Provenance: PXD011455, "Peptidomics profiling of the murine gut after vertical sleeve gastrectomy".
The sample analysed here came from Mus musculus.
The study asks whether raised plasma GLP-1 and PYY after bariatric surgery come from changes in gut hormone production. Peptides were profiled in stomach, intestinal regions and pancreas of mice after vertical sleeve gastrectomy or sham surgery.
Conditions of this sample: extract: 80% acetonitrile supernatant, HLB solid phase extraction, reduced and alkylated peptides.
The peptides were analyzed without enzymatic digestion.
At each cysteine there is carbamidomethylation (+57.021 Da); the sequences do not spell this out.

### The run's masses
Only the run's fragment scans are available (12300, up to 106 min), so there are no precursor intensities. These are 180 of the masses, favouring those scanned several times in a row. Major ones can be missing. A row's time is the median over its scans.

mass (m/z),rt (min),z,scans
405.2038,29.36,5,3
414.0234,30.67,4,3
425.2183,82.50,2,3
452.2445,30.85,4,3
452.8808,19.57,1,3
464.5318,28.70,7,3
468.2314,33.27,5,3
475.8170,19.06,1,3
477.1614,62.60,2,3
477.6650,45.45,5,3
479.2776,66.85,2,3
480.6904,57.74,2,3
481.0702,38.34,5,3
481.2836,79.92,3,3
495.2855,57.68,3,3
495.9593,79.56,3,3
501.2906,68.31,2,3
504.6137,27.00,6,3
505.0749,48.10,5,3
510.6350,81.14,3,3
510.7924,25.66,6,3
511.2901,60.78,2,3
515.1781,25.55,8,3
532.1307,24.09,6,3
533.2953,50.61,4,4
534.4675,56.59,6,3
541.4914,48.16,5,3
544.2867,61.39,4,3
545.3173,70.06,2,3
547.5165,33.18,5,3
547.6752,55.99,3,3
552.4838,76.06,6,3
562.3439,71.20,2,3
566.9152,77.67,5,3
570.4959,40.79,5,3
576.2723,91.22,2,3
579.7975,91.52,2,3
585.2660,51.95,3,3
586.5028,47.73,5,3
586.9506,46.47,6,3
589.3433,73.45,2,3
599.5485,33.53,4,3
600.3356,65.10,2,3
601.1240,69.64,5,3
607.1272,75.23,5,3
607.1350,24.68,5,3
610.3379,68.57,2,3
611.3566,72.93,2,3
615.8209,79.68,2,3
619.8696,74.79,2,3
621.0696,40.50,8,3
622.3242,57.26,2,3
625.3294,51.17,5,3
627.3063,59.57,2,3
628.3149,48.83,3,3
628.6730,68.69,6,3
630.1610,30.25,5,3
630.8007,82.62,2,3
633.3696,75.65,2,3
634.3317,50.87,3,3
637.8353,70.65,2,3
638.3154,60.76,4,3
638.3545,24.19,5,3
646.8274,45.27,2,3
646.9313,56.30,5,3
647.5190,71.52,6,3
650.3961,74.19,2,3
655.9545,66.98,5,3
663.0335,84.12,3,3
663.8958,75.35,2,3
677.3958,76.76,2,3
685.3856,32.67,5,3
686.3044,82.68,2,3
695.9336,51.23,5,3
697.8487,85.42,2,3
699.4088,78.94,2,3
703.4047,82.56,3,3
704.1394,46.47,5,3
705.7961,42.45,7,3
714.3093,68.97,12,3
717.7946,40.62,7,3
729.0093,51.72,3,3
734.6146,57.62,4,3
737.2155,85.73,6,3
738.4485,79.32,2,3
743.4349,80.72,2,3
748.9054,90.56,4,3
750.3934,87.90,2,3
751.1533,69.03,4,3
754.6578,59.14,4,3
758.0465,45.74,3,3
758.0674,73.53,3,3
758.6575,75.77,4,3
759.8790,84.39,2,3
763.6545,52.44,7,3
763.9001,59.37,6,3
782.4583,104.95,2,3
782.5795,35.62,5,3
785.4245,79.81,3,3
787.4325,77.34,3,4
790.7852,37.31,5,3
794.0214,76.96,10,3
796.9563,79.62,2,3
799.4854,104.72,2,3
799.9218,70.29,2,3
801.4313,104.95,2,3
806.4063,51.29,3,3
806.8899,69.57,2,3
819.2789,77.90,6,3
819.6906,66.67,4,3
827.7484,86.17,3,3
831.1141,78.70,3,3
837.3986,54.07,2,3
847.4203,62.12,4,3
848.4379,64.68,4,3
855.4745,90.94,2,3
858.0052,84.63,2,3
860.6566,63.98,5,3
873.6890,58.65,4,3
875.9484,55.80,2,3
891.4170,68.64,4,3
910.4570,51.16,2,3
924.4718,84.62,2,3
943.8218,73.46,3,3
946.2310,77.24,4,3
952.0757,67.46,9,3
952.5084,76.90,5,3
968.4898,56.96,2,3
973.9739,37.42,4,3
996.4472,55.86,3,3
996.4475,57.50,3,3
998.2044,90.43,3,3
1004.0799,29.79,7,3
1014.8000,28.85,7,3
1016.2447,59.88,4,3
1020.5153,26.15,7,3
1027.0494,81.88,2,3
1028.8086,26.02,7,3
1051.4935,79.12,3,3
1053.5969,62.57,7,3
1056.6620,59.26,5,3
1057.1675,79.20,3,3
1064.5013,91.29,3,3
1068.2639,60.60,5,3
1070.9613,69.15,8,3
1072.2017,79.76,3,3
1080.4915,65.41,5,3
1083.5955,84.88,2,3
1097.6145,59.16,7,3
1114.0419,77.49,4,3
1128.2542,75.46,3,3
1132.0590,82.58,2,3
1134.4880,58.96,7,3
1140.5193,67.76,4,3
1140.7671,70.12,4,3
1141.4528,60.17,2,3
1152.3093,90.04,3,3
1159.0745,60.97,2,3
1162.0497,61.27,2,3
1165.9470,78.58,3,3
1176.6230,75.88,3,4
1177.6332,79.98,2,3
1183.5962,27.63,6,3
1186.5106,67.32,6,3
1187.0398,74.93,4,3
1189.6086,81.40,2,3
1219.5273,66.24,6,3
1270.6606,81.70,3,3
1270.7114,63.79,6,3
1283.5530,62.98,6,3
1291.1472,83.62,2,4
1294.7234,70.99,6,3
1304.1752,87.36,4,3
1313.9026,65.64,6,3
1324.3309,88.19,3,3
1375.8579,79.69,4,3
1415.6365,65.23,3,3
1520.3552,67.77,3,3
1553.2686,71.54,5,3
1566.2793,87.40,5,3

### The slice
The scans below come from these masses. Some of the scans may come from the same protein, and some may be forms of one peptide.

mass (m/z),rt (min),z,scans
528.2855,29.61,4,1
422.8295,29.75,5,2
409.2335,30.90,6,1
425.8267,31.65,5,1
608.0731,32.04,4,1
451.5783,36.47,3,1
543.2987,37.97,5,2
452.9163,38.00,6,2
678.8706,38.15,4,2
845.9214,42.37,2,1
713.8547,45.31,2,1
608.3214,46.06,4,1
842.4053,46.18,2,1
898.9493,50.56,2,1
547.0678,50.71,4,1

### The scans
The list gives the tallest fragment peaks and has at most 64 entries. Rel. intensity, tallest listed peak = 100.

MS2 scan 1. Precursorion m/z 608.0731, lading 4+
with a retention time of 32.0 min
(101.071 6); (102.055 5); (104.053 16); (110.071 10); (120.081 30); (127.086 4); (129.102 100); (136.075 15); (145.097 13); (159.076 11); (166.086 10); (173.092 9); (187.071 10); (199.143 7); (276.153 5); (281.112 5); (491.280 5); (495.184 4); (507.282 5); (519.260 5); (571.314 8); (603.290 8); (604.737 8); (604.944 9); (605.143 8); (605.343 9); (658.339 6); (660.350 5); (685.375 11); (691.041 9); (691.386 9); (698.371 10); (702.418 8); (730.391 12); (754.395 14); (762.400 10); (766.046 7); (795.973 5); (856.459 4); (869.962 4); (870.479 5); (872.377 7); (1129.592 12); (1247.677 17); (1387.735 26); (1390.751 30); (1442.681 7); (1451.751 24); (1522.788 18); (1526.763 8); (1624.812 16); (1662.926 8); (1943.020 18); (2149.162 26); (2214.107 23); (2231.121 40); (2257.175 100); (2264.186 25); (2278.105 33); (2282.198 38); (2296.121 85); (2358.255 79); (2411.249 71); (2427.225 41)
Best candidate: ATGEKGFGYKNSKFHRVIKDF
Probability correct: 90%
Protein: Peptidyl-prolyl cis-trans isomerase B (Ppib, P24369)
Fragment assignments: 2257.175: y19, 1390.751: y11, 120.081: Imm-F, 2149.162: b19, 2264.186: b20, 1943.020: y16, 136.075: Imm-Y, 145.097: a2, 110.071: Imm-H, 166.086: y1, 691.041: y17+++, 173.092: b2, 102.055: Imm-E, 281.112: y2, 869.962: y14++

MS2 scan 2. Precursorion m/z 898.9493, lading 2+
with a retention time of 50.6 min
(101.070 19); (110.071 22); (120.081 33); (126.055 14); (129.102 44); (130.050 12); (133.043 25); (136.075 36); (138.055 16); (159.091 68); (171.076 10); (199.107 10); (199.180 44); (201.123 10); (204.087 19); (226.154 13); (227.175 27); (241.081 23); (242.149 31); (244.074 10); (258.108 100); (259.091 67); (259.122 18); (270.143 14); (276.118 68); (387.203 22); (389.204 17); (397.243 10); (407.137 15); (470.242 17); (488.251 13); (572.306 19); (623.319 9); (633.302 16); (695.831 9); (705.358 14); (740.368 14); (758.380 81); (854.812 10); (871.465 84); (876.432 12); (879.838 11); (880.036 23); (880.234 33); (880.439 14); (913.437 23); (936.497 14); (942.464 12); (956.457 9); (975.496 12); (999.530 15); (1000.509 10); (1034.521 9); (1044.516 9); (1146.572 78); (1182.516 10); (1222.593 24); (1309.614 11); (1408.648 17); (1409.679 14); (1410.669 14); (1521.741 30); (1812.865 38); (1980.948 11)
Best candidate: LICTYPKSGTTWIQE
Probability correct: 99%
Protein: Sulfotransferase 1C2 (Sult1c2, Q9D939)
Fragment assignments: 258.108: y2-H2O, 1146.572: y10, 276.118: y2, 159.091: Imm-W, 259.091: y2-NH3, 199.180: a2, 136.075: Imm-Y, 242.149: internal-IQ, 227.175: b2, 133.043: Imm-C(cam), 1222.593: b11, 387.203: b3, 101.070: Imm-Q, 389.204: y3, 470.242: b4-H2O, 633.302: b5-H2O, 1410.669: y12, 488.251: b4, 226.154: internal-PK, 130.050: y1-H2O, 1309.614: y11, 695.831: b12-H2O++

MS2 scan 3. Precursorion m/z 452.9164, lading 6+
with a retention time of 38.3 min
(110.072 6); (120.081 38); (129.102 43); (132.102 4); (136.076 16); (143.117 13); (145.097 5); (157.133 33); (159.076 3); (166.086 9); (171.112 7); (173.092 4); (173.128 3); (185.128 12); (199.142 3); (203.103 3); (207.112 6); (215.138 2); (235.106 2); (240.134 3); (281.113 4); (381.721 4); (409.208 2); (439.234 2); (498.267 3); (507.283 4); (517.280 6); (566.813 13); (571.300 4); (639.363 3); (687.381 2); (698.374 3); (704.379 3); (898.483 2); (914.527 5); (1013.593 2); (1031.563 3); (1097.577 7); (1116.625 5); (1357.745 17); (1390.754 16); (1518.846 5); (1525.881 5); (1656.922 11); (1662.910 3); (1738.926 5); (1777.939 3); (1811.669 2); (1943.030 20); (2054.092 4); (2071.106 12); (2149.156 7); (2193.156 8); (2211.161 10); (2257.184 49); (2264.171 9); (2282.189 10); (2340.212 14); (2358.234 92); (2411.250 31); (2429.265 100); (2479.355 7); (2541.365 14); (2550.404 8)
Compared with scan 1, the neutral mass is about 283.19 Da heavier. Shared peaks include that scan's y1, y2, y11, y16 and y19.
Best candidate: VALATGEKGFGYKNSKFHRVIKDF
Probability correct: 98%
Protein: Peptidyl-prolyl cis-trans isomerase B (Ppib, P24369)
Fragment assignments: 2429.265: y21, 2358.234: y20, 2257.184: y19, 120.081: Imm-F, 157.133: internal-AL-CO, 2411.250: y21-H2O, 1943.030: y16, 136.076: Imm-Y, 1390.754: y11, 2340.212: y20-H2O, 143.117: a2, 2071.106: y17, 185.128: internal-AL, 166.086: y1, 171.112: b2, 110.072: Imm-H, 914.527: y7, 1738.926: y14, 145.097: internal-AT-CO, 1518.846: y12, 173.092: internal-AT, 281.113: y2, 2054.092: y17-NH3, 159.076: internal-TG, 1031.563: b11, 409.208: y3

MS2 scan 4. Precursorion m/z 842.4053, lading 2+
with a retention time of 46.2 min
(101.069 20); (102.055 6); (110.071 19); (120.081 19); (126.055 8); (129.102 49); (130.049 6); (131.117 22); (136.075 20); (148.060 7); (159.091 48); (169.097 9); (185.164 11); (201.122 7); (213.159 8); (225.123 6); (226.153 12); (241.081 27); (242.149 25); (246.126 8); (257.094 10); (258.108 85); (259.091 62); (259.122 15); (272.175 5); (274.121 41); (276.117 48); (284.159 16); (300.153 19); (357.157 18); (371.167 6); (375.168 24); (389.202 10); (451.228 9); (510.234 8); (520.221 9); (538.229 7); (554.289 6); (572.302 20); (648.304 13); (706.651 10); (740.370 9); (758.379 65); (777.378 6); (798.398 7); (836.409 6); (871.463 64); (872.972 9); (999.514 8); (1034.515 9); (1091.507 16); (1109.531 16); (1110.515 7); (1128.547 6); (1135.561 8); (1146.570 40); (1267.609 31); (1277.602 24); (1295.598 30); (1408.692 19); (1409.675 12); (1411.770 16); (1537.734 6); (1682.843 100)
Compared with scan 2, the neutral mass is about 113.09 Da lighter. The peaks in common include that scan's y2, y3 and y10. Shifted by that mass: scan 2's b3 to 274.121 (b2 here), b4 to 375.168 (b3 here).
Best candidate: ICTYPKSGTTWIQE
Probability correct: 99%
Protein: Sulfotransferase 1C2 (Sult1c2, Q9D939)
Fragment assignments: 258.108: y2-H2O, 259.091: y2-NH3, 276.117: y2, 159.091: Imm-W, 274.121: b2, 1146.570: y10, 1267.609: a11, 1295.598: b11, 242.149: internal-IQ, 375.168: b3, 1277.602: b11-H2O, 101.069: Imm-Q, 136.075: Imm-Y, 572.302: internal-PKSGTT, 1408.692: b12, 357.157: b3-H2O, 1091.507: b10-H2O, 1109.531: b10, 648.304: b11++, 226.153: internal-PK, 389.202: y3, 520.221: b4-H2O, 246.126: a2, 510.234: a4, 148.060: y1, 538.229: b4, 130.049: y1-H2O, 777.378: y6, 102.055: Imm-E, 1128.547: y10-H2O

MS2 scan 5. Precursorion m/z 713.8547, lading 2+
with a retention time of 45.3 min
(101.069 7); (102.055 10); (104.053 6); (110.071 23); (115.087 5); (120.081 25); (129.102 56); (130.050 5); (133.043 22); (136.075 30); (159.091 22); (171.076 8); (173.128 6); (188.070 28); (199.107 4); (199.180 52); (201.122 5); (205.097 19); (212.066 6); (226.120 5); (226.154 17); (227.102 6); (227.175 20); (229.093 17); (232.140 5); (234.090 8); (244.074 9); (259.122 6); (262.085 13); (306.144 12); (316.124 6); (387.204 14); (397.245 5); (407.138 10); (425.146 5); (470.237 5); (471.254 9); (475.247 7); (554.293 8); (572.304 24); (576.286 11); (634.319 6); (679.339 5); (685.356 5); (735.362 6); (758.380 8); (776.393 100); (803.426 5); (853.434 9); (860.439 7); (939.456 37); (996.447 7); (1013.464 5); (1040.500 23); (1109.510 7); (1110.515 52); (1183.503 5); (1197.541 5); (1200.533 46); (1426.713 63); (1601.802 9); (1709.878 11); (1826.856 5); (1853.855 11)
Relative to scan 2, the neutral mass is about 370.19 Da lighter. Shared peaks include that scan's b2 and b3. Shifted by that mass: scan 2's y10 to 776.393 (y7 here), y12 to 1040.500 (y9 here).
Best candidate: LICTYPKSGTTW
Probability correct: 99%
Protein: Sulfotransferase 1C2 (Sult1c2, Q9D939)
Fragment assignments: 776.393: y7, 199.180: a2, 1200.533: y10, 939.456: y8, 136.075: Imm-Y, 572.304: internal-PKSGTT, 1040.500: y9, 133.043: Imm-C(cam), 159.091: Imm-W, 227.175: b2, 205.097: y1, 387.204: b3, 306.144: y2, 407.138: internal-CTY-H2O, 471.254: internal-PKSGT, 758.380: y7-H2O, 679.339: y6, 1183.503: y10-NH3, 425.146: internal-CTY

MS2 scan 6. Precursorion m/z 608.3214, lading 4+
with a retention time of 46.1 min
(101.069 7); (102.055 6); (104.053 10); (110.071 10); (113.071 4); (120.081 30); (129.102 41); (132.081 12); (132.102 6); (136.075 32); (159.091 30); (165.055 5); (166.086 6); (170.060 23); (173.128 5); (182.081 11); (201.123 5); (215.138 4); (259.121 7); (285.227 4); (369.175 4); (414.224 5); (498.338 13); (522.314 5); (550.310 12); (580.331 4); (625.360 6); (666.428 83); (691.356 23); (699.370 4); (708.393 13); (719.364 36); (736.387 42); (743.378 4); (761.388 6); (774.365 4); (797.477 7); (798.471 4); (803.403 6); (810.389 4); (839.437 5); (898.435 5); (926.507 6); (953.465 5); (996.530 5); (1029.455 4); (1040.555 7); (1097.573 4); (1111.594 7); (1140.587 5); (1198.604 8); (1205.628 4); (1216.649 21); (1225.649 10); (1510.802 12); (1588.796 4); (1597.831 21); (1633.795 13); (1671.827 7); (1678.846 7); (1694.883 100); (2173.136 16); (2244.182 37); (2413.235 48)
Best candidate: WARPPQPSGVDKANEMPAPRIL
Probability correct: 99%
Protein: Sulfotransferase 1C2 (Sult1c2, Q9D939)
Fragment assignments: 1694.883: y16, 666.428: y6, 736.387: b6, 2244.182: y21, 719.364: b6-NH3, 159.091: Imm-W, 1597.831: y15, 2173.136: y20, 708.393: a6, 1633.795: b15, 498.338: y4, 1510.802: y14, 104.053: Imm-M, 797.477: y7, 1040.555: y9, 101.069: Imm-Q, 1111.594: y10, 102.055: Imm-E, 926.507: y8, 132.102: y1, 839.437: y16-NH3++, 414.224: b3

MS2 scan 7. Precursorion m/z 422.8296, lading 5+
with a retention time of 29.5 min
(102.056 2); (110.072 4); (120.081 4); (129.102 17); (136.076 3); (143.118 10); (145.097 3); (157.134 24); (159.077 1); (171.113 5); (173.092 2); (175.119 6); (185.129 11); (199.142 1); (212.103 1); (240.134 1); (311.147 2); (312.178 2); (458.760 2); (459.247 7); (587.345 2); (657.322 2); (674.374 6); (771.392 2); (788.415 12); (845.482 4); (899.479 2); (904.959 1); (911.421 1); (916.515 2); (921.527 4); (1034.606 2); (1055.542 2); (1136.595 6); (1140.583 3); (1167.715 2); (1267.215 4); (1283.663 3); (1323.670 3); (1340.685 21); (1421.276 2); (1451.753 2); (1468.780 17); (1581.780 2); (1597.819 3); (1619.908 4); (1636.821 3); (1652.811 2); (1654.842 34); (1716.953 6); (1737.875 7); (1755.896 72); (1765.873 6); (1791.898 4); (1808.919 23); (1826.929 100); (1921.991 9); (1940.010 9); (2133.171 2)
Relative to scan 3, this peptide measures about 602.34 Da lighter. Recurring here: that scan's b2. Shifted by that mass: scan 3's y7 to 312.178 (y2 here), y11 to 788.415 (y6 here), y12 to 916.515 (y7 here), y14 to 1136.595 (y9 here), y16 to 1340.685 (y11 here).
Best candidate: VALATGEKGFGYKNSKFHR
Probability correct: 99%
Protein: Peptidyl-prolyl cis-trans isomerase B (Ppib, P24369)
Fragment assignments: 1826.929: y16, 1755.896: y15, 1654.842: y14, 157.134: internal-AL-CO, 1808.919: y16-H2O, 1340.685: y11, 1468.780: y12, 788.415: y6, 185.129: internal-AL, 143.118: a2, 1921.991: y17-H2O, 1940.010: y17, 1737.875: y15-H2O, 459.247: y3, 1136.595: y9, 175.119: y1, 674.374: y5, 171.113: b2, 110.072: Imm-H, 120.081: Imm-F, 1636.821: y14-H2O, 1597.819: y13, 1283.663: y10, 145.097: internal-AT-CO, 136.076: Imm-Y, 1323.670: y11-NH3, 587.345: y4, 312.178: y2, 899.479: y7-NH3, 771.392: y6-NH3, 173.092: internal-AT, 458.760: y7++, 1451.753: y12-NH3, 916.515: y7, 102.056: Imm-E, 159.077: internal-TG, 904.959: y16-H2O++

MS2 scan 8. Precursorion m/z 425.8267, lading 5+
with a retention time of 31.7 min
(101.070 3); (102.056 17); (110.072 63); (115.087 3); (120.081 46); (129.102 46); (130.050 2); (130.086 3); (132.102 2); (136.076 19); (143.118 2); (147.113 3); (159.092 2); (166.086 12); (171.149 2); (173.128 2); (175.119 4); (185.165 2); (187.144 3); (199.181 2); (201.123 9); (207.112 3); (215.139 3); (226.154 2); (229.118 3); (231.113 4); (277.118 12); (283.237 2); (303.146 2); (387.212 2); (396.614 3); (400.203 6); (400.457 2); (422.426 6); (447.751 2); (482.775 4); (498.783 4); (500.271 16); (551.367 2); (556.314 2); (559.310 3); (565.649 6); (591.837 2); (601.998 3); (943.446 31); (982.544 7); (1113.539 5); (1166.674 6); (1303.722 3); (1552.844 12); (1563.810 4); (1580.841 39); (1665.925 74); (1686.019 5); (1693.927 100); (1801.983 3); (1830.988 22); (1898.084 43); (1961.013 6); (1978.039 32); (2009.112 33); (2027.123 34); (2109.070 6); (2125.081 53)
Best candidate: YRAHSRGDTVARPLLHEF
Probability correct: 90%
Protein: Sucrase-isomaltase, intestinal (Mgam, A0A571BF69)
Fragment assignments: 1693.927: b15, 1665.925: a15, 110.072: Imm-H, 120.081: Imm-F, 1580.841: b14, 943.446: b8, 1830.988: b16, 136.076: Imm-Y, 102.056: Imm-E, 166.086: y1, 277.118: y2-H2O, 1552.844: a14, 201.123: internal-TV, 982.544: y8, 422.426: precursor-NH3^5, 482.775: y8-H2O++, 1563.810: b14-NH3, 591.837: y10++, 447.751: y7-NH3++, 173.128: internal-TV-CO, 303.146: b2-NH3

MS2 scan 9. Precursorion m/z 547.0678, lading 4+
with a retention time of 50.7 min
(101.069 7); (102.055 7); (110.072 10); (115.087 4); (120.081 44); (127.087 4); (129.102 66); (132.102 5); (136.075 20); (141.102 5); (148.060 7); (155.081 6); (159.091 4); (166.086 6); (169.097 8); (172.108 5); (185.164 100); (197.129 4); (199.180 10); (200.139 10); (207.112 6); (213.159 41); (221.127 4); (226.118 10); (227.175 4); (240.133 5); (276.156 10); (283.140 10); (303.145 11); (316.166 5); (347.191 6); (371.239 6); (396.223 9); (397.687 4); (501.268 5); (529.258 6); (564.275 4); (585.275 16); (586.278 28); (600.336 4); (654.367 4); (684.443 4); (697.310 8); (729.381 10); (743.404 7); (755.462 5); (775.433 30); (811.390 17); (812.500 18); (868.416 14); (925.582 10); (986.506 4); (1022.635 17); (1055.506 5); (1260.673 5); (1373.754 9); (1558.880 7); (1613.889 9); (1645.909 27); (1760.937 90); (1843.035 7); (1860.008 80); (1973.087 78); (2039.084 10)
Best candidate: VIIVDSGKIEVEKPFAIAKE
Probability correct: 99%
Protein: Peptidyl-prolyl cis-trans isomerase B (Ppib, P24369)
Fragment assignments: 185.164: a2, 1760.937: y16, 1860.008: y17, 1973.087: y18, 120.081: Imm-F, 213.159: b2, 775.433: y7, 1645.909: y15, 276.156: y2, 199.180: internal-II-CO, 200.139: internal-AK, 1373.754: y12, 102.055: Imm-E, 1558.880: y14, 148.060: y1, 347.191: y3, 316.166: internal-PFA, 1260.673: y11, 227.175: internal-II

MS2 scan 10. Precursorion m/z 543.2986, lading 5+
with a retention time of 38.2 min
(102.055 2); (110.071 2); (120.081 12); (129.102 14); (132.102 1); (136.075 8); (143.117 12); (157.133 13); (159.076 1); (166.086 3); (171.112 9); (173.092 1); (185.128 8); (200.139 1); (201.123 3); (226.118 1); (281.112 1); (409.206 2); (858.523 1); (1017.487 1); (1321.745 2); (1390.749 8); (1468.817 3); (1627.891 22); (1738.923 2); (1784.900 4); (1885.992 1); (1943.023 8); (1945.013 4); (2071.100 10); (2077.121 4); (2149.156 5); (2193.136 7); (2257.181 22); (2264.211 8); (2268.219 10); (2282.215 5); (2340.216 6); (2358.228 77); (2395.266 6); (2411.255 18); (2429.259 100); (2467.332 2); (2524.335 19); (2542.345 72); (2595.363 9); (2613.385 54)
The same neutral mass as scan 3, in a different charge state and at about the same time. The peaks in common include scan 3's y3, y11, y14, y16, y17, y19, y20 and y21.
Best candidate: VALATGEKGFGYKNSKFHRVIKDF
Probability correct: 99%
Protein: Peptidyl-prolyl cis-trans isomerase B (Ppib, P24369)
Fragment assignments: 2429.259: y21, 2358.228: y20, 2542.345: y22, 2613.385: y23, 2257.181: y19, 2524.335: y22-H2O, 2411.255: y21-H2O, 157.133: internal-AL-CO, 143.117: a2, 120.081: Imm-F, 2071.100: y17, 2595.363: y23-H2O, 171.112: b2, 136.075: Imm-Y, 185.128: internal-AL, 1943.023: y16, 1390.749: y11, 2340.216: y20-H2O, 166.086: y1, 102.055: Imm-E, 1738.923: y14, 110.071: Imm-H, 409.206: y3, 281.112: y2, 1885.992: y15, 173.092: internal-AT, 159.076: internal-TG

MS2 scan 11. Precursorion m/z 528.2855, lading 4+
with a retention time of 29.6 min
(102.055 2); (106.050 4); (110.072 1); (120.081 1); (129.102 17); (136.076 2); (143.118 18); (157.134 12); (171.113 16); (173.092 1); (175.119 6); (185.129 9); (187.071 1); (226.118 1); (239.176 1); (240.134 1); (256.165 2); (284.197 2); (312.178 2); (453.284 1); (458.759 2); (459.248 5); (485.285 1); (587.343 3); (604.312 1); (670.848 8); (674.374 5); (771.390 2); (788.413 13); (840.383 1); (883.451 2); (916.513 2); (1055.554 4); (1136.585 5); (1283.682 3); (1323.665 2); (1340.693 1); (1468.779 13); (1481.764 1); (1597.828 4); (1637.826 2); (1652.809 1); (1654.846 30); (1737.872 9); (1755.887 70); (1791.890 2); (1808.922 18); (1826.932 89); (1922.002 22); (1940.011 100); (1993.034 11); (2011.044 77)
Same neutral mass as scan 7, in a different charge state and at about the same time. Shared peaks include that scan's y9, y11, y12, y13, y14, y15, y16 and y17.
Best candidate: VALATGEKGFGYKNSKFHR
Probability correct: 99%
Protein: Peptidyl-prolyl cis-trans isomerase B (Ppib, P24369)
Fragment assignments: 1940.011: y17, 1826.932: y16, 2011.044: y18, 1755.887: y15, 1654.846: y14, 1922.002: y17-H2O, 143.118: a2, 1808.922: y16-H2O, 171.113: b2, 788.413: y6, 1468.779: y12, 157.134: internal-AL-CO, 1993.034: y18-H2O, 1737.872: y15-H2O, 185.129: internal-AL, 670.848: y11++, 175.119: y1, 459.248: y3, 674.374: y5, 1136.585: y9, 1597.828: y13, 587.343: y4, 284.197: b3, 136.076: Imm-Y, 771.390: y6-NH3, 1323.665: y11-NH3, 1637.826: y14-NH3, 102.055: Imm-E, 312.178: y2, 916.513: y7, 256.165: internal-ALA, 458.759: y7++, 110.072: Imm-H, 120.081: Imm-F, 1340.693: y11, 173.092: internal-AT, 187.071: internal-GE

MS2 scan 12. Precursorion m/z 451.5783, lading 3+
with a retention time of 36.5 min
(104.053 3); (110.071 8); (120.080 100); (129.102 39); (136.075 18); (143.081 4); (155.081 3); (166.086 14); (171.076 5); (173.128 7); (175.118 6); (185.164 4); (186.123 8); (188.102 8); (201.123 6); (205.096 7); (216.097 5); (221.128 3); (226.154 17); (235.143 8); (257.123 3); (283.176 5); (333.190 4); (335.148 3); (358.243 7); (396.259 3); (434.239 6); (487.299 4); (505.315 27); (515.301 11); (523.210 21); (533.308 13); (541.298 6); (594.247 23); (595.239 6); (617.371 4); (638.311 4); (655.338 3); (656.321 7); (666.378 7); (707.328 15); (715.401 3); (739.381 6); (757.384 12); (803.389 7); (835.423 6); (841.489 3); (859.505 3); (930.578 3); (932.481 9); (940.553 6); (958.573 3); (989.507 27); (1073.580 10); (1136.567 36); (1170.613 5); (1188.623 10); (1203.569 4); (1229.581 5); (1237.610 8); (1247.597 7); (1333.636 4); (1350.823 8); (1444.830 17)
Best candidate: FGKTVPKTVDNF
Probability correct: 99%
Protein: Peptidyl-prolyl cis-trans isomerase B (Ppib, P24369)
Fragment assignments: 120.080: Imm-F, 505.315: a5, 166.086: y1, 533.308: b5, 515.301: b5-H2O, 1188.623: y11-NH3, 205.096: b2, 803.389: y7-NH3, 541.298: internal-PKTVD, 940.553: b9-H2O, 434.239: b4, 1170.613: b11-NH3, 333.190: b3, 655.338: internal-PKTVDN, 841.489: b8-H2O, 859.505: b8, 958.573: b9, 930.578: a9

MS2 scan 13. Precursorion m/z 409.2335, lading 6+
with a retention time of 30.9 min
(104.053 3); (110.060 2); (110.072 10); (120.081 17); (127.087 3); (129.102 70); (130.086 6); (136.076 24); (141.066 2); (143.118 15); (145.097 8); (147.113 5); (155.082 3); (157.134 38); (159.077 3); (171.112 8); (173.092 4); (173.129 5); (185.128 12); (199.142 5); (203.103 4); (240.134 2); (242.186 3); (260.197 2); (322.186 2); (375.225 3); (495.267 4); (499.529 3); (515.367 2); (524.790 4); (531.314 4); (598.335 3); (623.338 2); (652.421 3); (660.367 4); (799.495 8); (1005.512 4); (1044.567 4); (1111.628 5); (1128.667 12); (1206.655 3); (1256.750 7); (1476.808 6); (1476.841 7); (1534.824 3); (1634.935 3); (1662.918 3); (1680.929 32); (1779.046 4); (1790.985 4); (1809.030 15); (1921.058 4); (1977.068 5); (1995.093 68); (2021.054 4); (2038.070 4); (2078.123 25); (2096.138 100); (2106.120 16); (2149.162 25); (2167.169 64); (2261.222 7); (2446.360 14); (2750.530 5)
Relative to scan 3, the neutral mass is about 262.10 Da lighter. Shared peaks include scan 3's b2. Shifted by that mass: that scan's y3 to 147.113 (y1 here), y7 to 652.421 (y5 here), y11 to 1128.667 (y9 here), y12 to 1256.750 (y10 here), y14 to 1476.841 (y12 here).
Best candidate: VALATGEKGFGYKNSKFHRVIK
Probability correct: 99%
Protein: Peptidyl-prolyl cis-trans isomerase B (Ppib, P24369)
Fragment assignments: 2096.138: y18, 129.102: y1-H2O, 1995.093: y17, 2167.169: y19, 157.134: internal-AL-CO, 1680.929: y14, 2149.162: y19-H2O, 2078.123: y18-H2O, 136.076: Imm-Y, 120.081: Imm-F, 143.118: a2, 1809.030: y15, 185.128: internal-AL, 1128.667: y9, 110.072: Imm-H, 145.097: internal-AT-CO, 171.112: b2, 799.495: y6, 1256.750: y10, 1476.841: y12, 130.086: y1-NH3, 1111.628: y9-NH3, 1977.068: y17-H2O, 147.113: y1, 1921.058: y16-NH3, 173.092: internal-AT, 1662.918: y14-H2O, 652.421: y5, 159.077: internal-TG, 155.082: internal-AT-H2O, 242.186: y2-H2O, 141.066: internal-TG-H2O, 260.197: y2, 515.367: y4

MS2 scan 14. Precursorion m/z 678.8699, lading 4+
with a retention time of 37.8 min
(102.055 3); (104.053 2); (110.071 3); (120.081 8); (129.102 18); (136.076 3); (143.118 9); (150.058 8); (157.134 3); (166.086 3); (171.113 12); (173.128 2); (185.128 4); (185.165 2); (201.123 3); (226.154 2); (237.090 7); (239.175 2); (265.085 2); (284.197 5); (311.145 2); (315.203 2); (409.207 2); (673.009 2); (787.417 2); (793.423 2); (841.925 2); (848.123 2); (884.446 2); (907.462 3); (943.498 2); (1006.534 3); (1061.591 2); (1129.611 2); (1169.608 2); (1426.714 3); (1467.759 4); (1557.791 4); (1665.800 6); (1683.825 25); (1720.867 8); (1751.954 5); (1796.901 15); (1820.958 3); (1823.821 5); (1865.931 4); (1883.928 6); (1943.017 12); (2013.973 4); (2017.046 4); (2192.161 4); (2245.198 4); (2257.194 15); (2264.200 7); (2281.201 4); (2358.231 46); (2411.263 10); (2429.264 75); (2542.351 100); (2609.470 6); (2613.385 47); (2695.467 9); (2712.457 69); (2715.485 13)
The same neutral mass as scan 3, at another charge. Shared peaks include scan 3's b2, y1, y3, y16, y19, y20 and y21.
Best candidate: VALATGEKGFGYKNSKFHRVIKDF
Probability correct: 90%
Protein: Peptidyl-prolyl cis-trans isomerase B (Ppib, P24369)
Fragment assignments: 2542.351: y22, 2429.264: y21, 2712.457: precursor, 2613.385: y23, 2358.231: y20, 2257.194: y19, 1943.017: y16, 171.113: b2, 2411.263: y21-H2O, 143.118: a2, 120.081: Imm-F, 284.197: b3, 185.128: internal-AL, 136.076: Imm-Y, 110.071: Imm-H, 157.134: internal-AL-CO, 102.055: Imm-E, 166.086: y1, 848.123: y22+++, 1061.591: y8, 943.498: y15++, 409.207: y3

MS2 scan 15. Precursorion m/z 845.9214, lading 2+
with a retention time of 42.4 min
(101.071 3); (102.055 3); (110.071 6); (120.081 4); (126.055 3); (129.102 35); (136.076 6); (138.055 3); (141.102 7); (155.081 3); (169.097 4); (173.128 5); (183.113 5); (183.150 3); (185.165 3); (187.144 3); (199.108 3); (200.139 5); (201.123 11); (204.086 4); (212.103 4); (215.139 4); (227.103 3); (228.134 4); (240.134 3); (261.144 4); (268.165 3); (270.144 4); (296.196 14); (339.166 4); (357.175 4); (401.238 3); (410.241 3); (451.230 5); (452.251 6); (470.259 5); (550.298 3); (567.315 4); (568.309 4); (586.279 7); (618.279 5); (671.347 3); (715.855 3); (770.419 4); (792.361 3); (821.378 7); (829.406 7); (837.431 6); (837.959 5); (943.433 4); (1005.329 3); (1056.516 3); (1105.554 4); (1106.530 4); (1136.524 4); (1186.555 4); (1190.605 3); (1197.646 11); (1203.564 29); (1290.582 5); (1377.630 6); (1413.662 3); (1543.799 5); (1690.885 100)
Best candidate: VTISSPNYKDPNNLE
Probability correct: 99%
Protein: Sucrase-isomaltase, intestinal (Mgam, A0A571BF69)
Fragment assignments: 1203.564: y10, 296.196: b3-H2O, 201.123: b2, 829.406: y7, 586.279: y5, 1377.630: y12, 136.076: Imm-Y, 183.113: b2-H2O, 173.128: a2, 1290.582: y11, 1543.799: b14, 470.259: b5-H2O, 357.175: y3-H2O, 1186.555: y10-NH3, 1106.530: y9, 1105.554: b10, 261.144: y2, 567.315: b6-H2O, 401.238: b4, 715.855: b13++, 1413.662: b13-NH3, 102.055: Imm-E

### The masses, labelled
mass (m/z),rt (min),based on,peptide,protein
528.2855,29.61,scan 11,VALATGEKGFGYKNSKFHR,Ppib
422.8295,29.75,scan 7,VALATGEKGFGYKNSKFHR,Ppib
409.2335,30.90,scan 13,VALATGEKGFGYKNSKFHRVIK,Ppib
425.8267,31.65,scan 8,YRAHSRGDTVARPLLHEF,Mgam
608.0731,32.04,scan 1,ATGEKGFGYKNSKFHRVIKDF,Ppib
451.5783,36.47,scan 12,FGKTVPKTVDNF,Ppib
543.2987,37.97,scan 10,VALATGEKGFGYKNSKFHRVIKDF,Ppib
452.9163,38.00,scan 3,VALATGEKGFGYKNSKFHRVIKDF,Ppib
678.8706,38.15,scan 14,VALATGEKGFGYKNSKFHRVIKDF,Ppib
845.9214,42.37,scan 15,VTISSPNYKDPNNLE,Mgam
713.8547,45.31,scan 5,LICTYPKSGTTW,Sult1c2
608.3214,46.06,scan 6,WARPPQPSGVDKANEMPAPRIL,Sult1c2
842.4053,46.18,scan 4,ICTYPKSGTTWIQE,Sult1c2
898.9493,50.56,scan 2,LICTYPKSGTTWIQE,Sult1c2
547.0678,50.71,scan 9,VIIVDSGKIEVEKPFAIAKE,Ppib

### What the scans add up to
- Scans 1, 3, 7, 9, 10, 11, 12, 13 and 14: 6 peptides of Peptidyl-prolyl cis-trans isomerase B (Ppib, P24369). These scans cover residues 65-100 and 197-216 of its 216 residues.
- Scans 2, 4, 5 and 6: 4 peptides of Sulfotransferase 1C2 (Sult1c2, Q9D939). These scans cover residues 43-57 and 85-106 of its 296 residues.
- Scans 8 and 15: 2 peptides of Sucrase-isomaltase, intestinal (Mgam, A0A571BF69). These scans cover residues 702-719 and 858-872 of its 3616 residues.